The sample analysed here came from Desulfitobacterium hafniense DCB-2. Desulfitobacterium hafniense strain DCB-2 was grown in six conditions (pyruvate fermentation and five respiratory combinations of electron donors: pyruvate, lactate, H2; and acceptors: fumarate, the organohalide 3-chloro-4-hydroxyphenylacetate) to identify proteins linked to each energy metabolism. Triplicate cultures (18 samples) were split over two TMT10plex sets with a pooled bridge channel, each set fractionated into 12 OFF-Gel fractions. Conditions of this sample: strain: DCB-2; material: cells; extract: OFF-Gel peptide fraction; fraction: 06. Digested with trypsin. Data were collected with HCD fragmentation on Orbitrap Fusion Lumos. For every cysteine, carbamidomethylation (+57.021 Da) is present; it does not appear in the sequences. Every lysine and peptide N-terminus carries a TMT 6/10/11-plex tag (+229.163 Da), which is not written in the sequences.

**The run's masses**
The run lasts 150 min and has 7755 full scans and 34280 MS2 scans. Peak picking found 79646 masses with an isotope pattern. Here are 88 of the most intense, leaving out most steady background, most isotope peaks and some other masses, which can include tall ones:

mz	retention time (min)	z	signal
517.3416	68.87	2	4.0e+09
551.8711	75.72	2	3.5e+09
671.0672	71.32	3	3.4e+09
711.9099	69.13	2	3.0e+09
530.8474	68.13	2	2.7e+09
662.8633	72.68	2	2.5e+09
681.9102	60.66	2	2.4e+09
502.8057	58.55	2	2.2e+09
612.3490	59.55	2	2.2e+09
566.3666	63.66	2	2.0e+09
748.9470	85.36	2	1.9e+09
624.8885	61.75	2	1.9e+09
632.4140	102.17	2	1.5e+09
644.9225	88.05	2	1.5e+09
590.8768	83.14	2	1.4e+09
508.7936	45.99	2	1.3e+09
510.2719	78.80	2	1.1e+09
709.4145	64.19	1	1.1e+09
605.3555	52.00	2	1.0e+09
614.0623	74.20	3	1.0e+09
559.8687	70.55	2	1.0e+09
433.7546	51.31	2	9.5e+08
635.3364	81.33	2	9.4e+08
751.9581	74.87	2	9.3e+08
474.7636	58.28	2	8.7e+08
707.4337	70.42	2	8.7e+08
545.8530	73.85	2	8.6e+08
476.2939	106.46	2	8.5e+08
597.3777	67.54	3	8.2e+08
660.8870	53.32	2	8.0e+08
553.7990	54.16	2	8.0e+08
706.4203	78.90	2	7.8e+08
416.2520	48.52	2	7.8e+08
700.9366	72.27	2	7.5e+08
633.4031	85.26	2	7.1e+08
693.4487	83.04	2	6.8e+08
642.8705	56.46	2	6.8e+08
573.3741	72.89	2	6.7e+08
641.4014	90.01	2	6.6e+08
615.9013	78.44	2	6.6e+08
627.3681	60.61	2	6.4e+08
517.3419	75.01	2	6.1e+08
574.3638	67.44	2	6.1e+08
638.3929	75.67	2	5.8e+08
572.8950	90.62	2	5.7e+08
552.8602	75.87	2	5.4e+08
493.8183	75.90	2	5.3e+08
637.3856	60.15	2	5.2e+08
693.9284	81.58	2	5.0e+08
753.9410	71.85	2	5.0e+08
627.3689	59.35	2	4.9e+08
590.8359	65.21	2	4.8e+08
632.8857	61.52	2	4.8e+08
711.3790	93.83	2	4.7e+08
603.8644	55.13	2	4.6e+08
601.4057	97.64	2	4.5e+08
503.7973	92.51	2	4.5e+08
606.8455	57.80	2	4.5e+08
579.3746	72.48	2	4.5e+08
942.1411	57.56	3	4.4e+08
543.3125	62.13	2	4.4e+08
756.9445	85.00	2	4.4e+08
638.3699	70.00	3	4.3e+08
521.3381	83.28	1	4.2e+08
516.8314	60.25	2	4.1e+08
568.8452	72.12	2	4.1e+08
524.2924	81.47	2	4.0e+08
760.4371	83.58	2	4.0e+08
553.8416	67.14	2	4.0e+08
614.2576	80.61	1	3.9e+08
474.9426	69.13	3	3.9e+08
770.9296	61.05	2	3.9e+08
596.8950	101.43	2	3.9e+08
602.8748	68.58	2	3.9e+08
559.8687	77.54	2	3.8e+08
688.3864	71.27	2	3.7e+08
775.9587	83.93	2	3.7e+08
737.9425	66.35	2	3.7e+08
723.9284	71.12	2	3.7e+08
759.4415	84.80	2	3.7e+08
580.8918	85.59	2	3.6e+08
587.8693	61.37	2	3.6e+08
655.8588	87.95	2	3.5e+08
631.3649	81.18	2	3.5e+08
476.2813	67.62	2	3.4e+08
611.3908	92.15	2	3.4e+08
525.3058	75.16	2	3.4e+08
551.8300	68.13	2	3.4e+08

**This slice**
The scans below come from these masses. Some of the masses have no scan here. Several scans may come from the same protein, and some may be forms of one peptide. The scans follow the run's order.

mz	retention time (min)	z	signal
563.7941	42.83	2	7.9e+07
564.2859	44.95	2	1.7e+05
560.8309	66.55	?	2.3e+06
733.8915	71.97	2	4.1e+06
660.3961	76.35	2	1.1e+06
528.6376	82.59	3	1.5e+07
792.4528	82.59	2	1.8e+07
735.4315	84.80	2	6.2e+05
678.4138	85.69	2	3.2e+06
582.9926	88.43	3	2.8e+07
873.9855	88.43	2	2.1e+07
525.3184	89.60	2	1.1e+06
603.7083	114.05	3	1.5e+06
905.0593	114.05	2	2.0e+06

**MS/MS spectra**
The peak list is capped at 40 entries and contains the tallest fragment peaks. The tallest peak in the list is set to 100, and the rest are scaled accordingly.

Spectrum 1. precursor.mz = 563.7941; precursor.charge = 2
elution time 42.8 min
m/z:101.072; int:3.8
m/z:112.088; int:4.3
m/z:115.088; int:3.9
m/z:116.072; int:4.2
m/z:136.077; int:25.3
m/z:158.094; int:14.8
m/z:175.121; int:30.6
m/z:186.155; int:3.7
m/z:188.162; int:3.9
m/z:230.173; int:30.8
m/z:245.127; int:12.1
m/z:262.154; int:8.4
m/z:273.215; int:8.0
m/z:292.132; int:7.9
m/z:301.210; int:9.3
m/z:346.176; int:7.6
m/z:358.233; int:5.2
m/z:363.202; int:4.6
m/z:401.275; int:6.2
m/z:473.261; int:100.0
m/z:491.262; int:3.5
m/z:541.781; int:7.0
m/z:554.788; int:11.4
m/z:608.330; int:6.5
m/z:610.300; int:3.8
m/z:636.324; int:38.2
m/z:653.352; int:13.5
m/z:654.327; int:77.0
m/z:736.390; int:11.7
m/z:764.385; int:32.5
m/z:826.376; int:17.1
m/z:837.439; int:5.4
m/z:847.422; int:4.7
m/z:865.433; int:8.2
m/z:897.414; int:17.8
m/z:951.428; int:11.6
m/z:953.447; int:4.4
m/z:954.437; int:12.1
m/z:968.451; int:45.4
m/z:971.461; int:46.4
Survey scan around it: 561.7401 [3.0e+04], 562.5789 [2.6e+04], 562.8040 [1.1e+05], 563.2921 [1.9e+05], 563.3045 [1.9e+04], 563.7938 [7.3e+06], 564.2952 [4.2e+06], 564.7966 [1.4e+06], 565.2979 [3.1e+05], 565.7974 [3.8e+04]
Call: AGDYQTSR
How sure: 99%
Assignments: 175.121: y1 | 262.154: y2 | 363.202: y3 | 491.262: y4 | 654.327: y5 | 826.376: y7 | 301.210: b1 | 358.233: b2 | 473.261: b3 | 636.324: b4 | 764.385: b5 | 865.433: b6 | 158.094: y1-NH3 | 245.127: y2-NH3 | 346.176: y3-NH3 | 847.422: b6-H2O | 273.215: a1 | 608.330: a4 | 736.390: a5 | 837.439: a6 | 554.788: precursor-H2O 2+ | 292.132: internal YQ | 101.072: immonium Q | 112.088: immonium R-NH3 | 136.077: immonium Y | 230.173: intact tag

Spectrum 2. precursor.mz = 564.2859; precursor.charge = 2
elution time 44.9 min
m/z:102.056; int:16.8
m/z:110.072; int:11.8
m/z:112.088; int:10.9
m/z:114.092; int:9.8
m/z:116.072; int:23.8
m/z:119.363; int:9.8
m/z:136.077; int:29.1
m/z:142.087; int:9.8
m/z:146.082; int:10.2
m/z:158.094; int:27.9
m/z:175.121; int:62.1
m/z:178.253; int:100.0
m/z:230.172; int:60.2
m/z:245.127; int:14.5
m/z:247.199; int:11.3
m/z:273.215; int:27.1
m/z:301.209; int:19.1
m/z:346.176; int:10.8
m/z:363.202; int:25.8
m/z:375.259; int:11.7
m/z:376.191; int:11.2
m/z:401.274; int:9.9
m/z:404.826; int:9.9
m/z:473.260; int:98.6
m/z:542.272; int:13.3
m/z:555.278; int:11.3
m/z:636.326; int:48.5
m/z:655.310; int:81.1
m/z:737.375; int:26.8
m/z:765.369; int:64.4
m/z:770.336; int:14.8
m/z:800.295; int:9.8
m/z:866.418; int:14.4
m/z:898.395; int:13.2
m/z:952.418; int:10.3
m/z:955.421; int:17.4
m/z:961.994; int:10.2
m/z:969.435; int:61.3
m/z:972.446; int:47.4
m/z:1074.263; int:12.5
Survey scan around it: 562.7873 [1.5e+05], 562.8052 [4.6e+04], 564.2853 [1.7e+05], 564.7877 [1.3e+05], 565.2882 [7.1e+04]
Against scan 1, this peptide measures about 0.98 Da heavier. Shared peaks include scan 1's b1, b3, b4, y1 and y3. Moved by the same mass: scan 1's b5 to 765.369, b6 to 866.418, y5 to 655.310.
Call: AGDYQ[Deamidated]TSR
How sure: 99%
Assignments: 175.121: y1 | 363.202: y3 | 655.310: y5 | 770.336: y6 | 301.209: b1 | 473.260: b3 | 636.326: b4 | 765.369: b5 | 866.418: b6 | 158.094: y1-NH3 | 245.127: y2-NH3 | 346.176: y3-NH3 | 273.215: a1 | 737.375: a5 | 555.278: precursor-H2O 2+ | 112.088: immonium R-NH3 | 136.077: immonium Y | 230.172: intact tag

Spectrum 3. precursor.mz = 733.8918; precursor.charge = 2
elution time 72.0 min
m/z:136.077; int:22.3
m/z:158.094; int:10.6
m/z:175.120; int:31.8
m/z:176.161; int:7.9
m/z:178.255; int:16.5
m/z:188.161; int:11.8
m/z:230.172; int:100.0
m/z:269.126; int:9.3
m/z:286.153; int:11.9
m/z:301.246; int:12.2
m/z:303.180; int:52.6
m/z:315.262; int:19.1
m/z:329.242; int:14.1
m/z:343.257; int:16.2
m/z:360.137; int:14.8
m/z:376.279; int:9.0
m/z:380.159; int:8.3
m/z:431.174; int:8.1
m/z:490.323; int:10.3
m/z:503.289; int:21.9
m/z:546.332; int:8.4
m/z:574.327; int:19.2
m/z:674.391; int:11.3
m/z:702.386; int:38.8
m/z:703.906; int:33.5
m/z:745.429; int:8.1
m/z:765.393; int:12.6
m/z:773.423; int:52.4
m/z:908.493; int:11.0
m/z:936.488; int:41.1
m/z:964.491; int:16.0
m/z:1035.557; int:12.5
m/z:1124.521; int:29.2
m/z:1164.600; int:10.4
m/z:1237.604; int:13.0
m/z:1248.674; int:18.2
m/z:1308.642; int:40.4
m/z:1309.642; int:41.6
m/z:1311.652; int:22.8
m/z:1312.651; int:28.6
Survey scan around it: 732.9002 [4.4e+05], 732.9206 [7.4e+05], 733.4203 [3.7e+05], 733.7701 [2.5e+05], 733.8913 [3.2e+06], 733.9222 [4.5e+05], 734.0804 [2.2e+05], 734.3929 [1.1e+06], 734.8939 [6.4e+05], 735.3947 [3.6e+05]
Call: LCAQAYVEQR
How sure: 99%
Assignments: 175.120: y1 | 303.180: y2 | 765.393: y6 | 964.491: y8 | 1124.521: y9 | 343.257: b1 | 503.289: b2 | 574.327: b3 | 702.386: b4 | 773.423: b5 | 936.488: b6 | 1035.557: b7 | 1164.600: b8 | 158.094: y1-NH3 | 286.153: y2-NH3 | 315.262: a1 | 546.332: a3 | 674.391: a4 | 745.429: a5 | 908.493: a6 | 360.137: internal CAQ | 431.174: internal CAQA | 136.077: immonium Y | 230.172: intact tag

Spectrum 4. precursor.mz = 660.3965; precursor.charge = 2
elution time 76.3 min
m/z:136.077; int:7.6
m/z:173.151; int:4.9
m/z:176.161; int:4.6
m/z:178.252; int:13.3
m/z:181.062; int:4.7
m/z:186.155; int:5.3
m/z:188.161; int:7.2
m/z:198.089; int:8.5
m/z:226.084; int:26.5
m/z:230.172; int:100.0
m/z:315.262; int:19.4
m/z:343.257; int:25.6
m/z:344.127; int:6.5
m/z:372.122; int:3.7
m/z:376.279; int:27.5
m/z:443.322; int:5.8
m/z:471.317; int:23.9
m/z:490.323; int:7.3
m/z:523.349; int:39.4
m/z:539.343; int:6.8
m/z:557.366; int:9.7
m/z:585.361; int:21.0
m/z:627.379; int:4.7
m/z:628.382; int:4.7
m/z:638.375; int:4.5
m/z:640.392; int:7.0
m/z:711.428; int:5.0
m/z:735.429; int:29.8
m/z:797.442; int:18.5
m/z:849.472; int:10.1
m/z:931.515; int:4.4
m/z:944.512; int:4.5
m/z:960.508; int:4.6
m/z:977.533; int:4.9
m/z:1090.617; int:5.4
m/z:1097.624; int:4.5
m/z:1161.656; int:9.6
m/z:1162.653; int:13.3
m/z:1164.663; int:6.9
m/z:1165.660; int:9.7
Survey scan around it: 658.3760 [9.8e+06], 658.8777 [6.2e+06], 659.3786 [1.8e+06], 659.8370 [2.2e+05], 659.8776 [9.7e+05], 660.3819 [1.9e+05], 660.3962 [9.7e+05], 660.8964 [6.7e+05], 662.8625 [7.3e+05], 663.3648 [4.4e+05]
Call: LQNPDFK
How sure: 99%
Assignments: 376.279: y1 | 523.349: y2 | 638.375: y3 | 735.429: y4 | 849.472: y5 | 977.533: y6 | 343.257: b1 | 471.317: b2 | 585.361: b3 | 797.442: b5 | 944.512: b6 | 960.508: y6-NH3 | 315.262: a1 | 443.322: a2 | 557.366: a3 | 230.172: intact tag

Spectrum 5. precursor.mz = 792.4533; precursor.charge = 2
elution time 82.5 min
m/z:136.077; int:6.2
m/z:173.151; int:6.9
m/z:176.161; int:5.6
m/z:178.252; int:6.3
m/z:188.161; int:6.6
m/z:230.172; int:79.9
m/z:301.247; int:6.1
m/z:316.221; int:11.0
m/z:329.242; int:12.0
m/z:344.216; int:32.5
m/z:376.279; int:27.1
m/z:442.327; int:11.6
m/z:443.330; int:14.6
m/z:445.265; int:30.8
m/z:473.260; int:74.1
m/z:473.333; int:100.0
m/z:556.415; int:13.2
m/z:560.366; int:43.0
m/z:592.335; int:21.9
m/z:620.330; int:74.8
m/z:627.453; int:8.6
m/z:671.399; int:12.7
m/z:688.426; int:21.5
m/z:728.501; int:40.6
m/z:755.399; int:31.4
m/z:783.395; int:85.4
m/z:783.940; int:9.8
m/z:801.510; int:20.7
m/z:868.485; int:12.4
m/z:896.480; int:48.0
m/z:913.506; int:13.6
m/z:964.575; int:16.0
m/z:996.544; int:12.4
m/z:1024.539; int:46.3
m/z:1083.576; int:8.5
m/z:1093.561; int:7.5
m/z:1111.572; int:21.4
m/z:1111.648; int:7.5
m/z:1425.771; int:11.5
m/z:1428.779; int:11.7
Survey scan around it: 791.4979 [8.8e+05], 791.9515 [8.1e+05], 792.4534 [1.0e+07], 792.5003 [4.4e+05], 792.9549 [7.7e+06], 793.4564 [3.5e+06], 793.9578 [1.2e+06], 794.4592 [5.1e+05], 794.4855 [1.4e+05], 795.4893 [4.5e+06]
Call: NEFYLQSPK
How sure: 99%
Assignments: 376.279: y1 | 473.333: y2 | 560.366: y3 | 688.426: y4 | 801.510: y5 | 964.575: y6 | 1111.648: y7 | 344.216: b1 | 473.260: b2 | 620.330: b3 | 783.395: b4 | 896.480: b5 | 1024.539: b6 | 1111.572: b7 | 671.399: y4-NH3 | 1093.561: b7-H2O | 316.221: a1 | 445.265: a2 | 592.335: a3 | 755.399: a4 | 868.485: a5 | 996.544: a6 | 1083.576: a7 | 783.940: precursor-NH3 2+ | 136.077: immonium Y | 230.172: intact tag

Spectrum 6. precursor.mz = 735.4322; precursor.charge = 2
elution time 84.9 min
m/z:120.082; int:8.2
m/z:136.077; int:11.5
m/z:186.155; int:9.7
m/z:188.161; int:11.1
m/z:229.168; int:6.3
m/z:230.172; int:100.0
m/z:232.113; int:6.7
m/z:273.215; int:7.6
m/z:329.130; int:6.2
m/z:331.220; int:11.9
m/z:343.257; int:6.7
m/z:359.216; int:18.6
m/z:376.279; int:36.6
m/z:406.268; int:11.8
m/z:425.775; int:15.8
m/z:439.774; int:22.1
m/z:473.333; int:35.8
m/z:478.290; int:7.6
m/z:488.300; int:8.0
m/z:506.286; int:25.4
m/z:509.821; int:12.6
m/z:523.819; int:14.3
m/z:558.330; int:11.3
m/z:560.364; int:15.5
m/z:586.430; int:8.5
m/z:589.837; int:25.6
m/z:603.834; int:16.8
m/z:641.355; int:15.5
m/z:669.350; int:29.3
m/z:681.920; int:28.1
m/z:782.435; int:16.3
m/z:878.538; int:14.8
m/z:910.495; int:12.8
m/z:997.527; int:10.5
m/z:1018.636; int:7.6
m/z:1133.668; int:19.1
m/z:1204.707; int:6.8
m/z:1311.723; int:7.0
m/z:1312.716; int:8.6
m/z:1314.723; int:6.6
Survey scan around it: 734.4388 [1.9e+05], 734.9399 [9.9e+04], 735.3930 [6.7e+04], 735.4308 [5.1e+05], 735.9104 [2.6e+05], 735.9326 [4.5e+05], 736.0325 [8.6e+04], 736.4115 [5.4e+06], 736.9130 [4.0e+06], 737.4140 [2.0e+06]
Relative to scan 5, this peptide measures about 114.04 Da lighter. Recurring here: scan 5's y1, y2 and y3. Moved by the same mass: scan 5's b2 to 359.216 (b1 here), b3 to 506.286 (b2 here), b4 to 669.350 (b3 here), b5 to 782.435 (b4 here), b6 to 910.495 (b5 here).
Call: EFYLQSPK
How sure: 99%
Assignments: 376.279: y1 | 473.333: y2 | 560.364: y3 | 359.216: b1 | 506.286: b2 | 669.350: b3 | 782.435: b4 | 910.495: b5 | 997.527: b6 | 331.220: a1 | 478.290: a2 | 641.355: a3 | 120.082: immonium F | 136.077: immonium Y | 230.172: intact tag

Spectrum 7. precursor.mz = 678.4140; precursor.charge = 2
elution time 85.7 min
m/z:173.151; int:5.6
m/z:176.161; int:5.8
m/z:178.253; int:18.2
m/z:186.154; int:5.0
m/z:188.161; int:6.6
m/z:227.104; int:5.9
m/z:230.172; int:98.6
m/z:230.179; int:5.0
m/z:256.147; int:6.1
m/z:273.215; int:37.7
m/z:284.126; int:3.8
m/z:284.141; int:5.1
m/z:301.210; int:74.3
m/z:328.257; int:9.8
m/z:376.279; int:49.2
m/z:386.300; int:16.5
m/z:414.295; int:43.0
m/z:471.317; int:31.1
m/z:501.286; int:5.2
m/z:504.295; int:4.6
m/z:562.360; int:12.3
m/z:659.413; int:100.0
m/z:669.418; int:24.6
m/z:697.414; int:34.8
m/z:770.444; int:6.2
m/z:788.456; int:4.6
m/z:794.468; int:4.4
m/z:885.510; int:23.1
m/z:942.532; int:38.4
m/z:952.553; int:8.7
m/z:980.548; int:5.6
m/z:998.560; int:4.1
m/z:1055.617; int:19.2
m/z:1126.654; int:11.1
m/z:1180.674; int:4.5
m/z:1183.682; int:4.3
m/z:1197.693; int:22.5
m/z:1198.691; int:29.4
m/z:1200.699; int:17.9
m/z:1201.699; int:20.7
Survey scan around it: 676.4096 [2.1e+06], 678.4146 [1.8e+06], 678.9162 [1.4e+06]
Call: ALGPEPWK
How sure: 99%
Assignments: 376.279: y1 | 562.360: y2 | 659.413: y3 | 788.456: y4 | 885.510: y5 | 942.532: y6 | 1055.617: y7 | 301.210: b1 | 414.295: b2 | 471.317: b3 | 697.414: b5 | 794.468: b6 | 980.548: b7 | 770.444: y4-H2O | 273.215: a1 | 386.300: a2 | 669.418: a5 | 952.553: a7 | 227.104: internal PE | 256.147: internal PW-CO | 284.126: internal GPE | 284.141: internal PW | 230.172: intact tag

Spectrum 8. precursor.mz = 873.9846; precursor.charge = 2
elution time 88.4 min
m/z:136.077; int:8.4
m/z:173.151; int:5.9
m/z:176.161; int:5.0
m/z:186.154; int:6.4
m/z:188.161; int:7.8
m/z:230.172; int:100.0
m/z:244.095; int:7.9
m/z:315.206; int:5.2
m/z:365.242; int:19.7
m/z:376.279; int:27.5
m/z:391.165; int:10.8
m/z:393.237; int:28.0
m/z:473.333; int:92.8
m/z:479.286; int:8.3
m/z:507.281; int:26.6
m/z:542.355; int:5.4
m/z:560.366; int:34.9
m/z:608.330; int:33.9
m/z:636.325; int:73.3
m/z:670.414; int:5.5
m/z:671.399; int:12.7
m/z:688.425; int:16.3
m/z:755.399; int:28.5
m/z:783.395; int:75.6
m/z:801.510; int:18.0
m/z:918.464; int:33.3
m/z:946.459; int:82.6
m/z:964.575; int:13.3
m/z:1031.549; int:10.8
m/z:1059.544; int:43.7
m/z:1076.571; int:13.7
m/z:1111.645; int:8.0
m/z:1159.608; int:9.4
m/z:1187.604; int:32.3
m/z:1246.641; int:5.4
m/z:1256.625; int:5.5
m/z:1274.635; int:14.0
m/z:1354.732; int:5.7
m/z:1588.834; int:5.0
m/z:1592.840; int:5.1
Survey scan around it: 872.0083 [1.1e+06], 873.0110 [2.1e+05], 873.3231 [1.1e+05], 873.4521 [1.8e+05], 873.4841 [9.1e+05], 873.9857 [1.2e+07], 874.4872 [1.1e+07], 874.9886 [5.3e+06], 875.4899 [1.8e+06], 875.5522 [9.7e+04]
Compared with scan 5, the neutral mass is about 163.06 Da heavier. Shared peaks include scan 5's y1, y2, y3, y4, y5, y6 and y7. Moved by the same mass: scan 5's b1 to 507.281 (b2 here), b2 to 636.325 (b3 here), b3 to 783.395 (b4 here), b4 to 946.459 (b5 here), b5 to 1059.544 (b6 here).
Call: YNEFYLQSPK
How sure: 99%
Assignments: 376.279: y1 | 473.333: y2 | 560.366: y3 | 688.425: y4 | 801.510: y5 | 964.575: y6 | 1111.645: y7 | 1354.732: y9 | 393.237: b1 | 507.281: b2 | 636.325: b3 | 783.395: b4 | 946.459: b5 | 1059.544: b6 | 1187.604: b7 | 1274.635: b8 | 542.355: y3-H2O | 670.414: y4-H2O | 671.399: y4-NH3 | 1256.625: b8-H2O | 365.242: a1 | 479.286: a2 | 608.330: a3 | 755.399: a4 | 918.464: a5 | 1031.549: a6 | 1159.608: a7 | 1246.641: a8 | 244.095: internal NE | 391.165: internal NEF | 136.077: immonium Y | 230.172: intact tag

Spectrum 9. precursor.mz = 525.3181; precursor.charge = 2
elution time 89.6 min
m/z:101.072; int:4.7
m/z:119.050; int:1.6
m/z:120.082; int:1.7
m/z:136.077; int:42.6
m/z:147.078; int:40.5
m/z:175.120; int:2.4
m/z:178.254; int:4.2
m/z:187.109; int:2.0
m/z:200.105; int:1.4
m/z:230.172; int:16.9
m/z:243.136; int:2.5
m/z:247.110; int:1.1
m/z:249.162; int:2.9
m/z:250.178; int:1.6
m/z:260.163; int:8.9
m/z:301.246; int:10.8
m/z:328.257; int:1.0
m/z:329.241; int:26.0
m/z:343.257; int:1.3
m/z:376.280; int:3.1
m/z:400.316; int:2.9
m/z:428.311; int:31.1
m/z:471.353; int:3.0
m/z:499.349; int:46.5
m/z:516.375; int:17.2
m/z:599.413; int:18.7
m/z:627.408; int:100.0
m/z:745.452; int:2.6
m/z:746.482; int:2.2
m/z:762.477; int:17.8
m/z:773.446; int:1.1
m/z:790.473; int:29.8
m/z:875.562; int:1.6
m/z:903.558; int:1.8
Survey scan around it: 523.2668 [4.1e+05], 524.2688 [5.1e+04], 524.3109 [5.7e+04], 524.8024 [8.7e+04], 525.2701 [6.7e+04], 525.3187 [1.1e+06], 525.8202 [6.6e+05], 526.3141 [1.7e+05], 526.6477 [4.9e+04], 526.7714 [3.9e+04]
Call: VVAQYLQ
How sure: 99%
Assignments: 147.078: y1 | 260.163: y2 | 329.241: b1 | 428.311: b2 | 499.349: b3 | 627.408: b4 | 790.473: b5 | 903.558: b6 | 243.136: y2-NH3 | 773.446: b5-NH3 | 301.246: a1 | 400.316: a2 | 471.353: a3 | 599.413: a4 | 762.477: a5 | 875.562: a6 | 200.105: internal AQ | 101.072: immonium Q | 136.077: immonium Y | 230.172: intact tag

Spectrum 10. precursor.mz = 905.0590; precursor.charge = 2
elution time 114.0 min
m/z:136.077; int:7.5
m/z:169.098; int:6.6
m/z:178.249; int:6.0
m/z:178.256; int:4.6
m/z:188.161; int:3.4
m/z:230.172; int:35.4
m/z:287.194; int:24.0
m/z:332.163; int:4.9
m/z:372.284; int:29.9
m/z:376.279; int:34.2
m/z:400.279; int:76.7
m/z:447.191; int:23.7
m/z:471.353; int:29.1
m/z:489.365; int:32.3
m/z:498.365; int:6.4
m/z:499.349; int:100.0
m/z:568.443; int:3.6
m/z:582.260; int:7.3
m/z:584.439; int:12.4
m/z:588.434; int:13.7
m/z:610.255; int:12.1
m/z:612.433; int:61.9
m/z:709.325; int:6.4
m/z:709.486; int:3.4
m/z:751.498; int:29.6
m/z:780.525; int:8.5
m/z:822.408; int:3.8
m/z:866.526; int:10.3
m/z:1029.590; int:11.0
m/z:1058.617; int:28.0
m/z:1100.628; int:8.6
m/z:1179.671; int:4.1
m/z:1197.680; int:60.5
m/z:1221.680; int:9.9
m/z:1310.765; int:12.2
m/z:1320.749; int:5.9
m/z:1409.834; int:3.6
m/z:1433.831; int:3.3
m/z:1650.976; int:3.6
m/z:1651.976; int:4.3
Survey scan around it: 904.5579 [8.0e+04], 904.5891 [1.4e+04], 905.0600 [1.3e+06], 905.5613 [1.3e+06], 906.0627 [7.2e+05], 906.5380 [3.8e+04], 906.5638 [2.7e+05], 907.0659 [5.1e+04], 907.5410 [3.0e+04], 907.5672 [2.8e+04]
Call: GLVLPAYDYVLK
How sure: 99%
Assignments: 376.279: y1 | 489.365: y2 | 588.434: y3 | 751.498: y4 | 866.526: y5 | 1029.590: y6 | 1100.628: y7 | 1197.680: y8 | 1310.765: y9 | 1409.834: y10 | 287.194: b1 | 400.279: b2 | 499.349: b3 | 612.433: b4 | 709.486: b5 | 780.525: b6 | 1058.617: b8 | 1221.680: b9 | 1320.749: b10 | 1433.831: b11 | 1179.671: y8-H2O | 372.284: a2 | 471.353: a3 | 584.439: a4 | 169.098: internal PA | 332.163: internal PAY | 447.191: internal PAYD | 610.255: internal PAYDY | 709.325: internal PAYDYV | 136.077: immonium Y | 230.172: intact tag

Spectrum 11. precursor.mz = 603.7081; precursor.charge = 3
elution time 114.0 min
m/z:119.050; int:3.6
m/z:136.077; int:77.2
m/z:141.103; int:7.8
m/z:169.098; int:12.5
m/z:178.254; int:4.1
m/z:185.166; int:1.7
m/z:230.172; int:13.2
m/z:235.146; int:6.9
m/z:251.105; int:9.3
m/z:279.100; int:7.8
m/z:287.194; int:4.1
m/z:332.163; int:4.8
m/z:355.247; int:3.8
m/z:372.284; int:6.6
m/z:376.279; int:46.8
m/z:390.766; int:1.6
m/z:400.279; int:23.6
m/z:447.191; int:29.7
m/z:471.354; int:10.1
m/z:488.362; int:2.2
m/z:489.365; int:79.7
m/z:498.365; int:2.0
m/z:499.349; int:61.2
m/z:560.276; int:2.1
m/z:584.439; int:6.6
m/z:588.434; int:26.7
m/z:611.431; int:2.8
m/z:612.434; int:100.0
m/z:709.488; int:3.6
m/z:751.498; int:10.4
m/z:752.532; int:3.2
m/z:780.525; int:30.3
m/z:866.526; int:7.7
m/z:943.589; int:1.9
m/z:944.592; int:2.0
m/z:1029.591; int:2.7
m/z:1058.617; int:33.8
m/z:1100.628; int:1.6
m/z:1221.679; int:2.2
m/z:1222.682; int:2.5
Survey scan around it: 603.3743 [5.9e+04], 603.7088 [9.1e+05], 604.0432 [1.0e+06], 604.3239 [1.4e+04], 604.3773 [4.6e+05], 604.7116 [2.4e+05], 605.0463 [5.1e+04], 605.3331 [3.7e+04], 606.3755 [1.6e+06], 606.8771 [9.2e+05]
The same neutral mass as scan 10, in a different charge state and at about the same time. Recurring here: scan 10's b9, y1, y2, y3, y4, y5, y6 and y7.
Call: GLVLPAYDYVLK
How sure: 99%
Assignments: 376.279: y1 | 489.365: y2 | 588.434: y3 | 751.498: y4 | 866.526: y5 | 1029.591: y6 | 1100.628: y7 | 287.194: b1 | 400.279: b2 | 499.349: b3 | 612.434: b4 | 709.488: b5 | 780.525: b6 | 943.589: b7 | 1058.617: b8 | 1221.679: b9 | 372.284: a2 | 471.354: a3 | 584.439: a4 | 752.532: a6 | 141.103: internal PA-CO | 169.098: internal PA | 251.105: internal YD-CO | 279.100: internal YD | 332.163: internal PAY | 447.191: internal PAYD | 136.077: immonium Y | 230.172: intact tag | 944.592: b7 13C | 1222.682: b9 13C

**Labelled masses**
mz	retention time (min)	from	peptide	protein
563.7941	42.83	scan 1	AGDYQTSR	Extracellular solute-binding protein family 5 (B8FZX8)
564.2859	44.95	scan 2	AGDYQ[Deamidated]TSR	Extracellular solute-binding protein family 5 (B8FZX8)
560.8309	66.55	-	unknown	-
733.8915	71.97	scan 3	LCAQAYVEQR	glyQ
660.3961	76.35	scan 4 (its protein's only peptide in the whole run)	LQNPDFK	histidine kinase (B8FSV5) (rests on one peptide)
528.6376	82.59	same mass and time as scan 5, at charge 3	NEFYLQSPK	Extracellular solute-binding protein family 5 (B8FZX8)
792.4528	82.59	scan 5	NEFYLQSPK	Extracellular solute-binding protein family 5 (B8FZX8)
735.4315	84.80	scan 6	EFYLQSPK	Extracellular solute-binding protein family 5 (B8FZX8)
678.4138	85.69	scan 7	ALGPEPWK	glyQ
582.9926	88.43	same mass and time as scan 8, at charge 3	YNEFYLQSPK	Extracellular solute-binding protein family 5 (B8FZX8)
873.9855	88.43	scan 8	YNEFYLQSPK	Extracellular solute-binding protein family 5 (B8FZX8)
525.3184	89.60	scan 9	VVAQYLQ	Extracellular solute-binding protein family 5 (B8FZX8)
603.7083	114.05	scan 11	GLVLPAYDYVLK	glyQ
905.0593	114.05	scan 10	GLVLPAYDYVLK	glyQ

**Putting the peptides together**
- Scans 1, 2, 5, 6, 8 and 9: 5 peptides of Extracellular solute-binding protein family 5 (Dhaf_3016, B8FZX8). These scans cover residues 404-410, 436-443 and 515-524 of its 545 residues.
- Scans 3, 7, 10 and 11: 3 peptides of Glycine--tRNA ligase alpha subunit (glyQ, B8FUJ1). These scans cover residues 42-49, 227-238 and 270-279 of its 296 residues.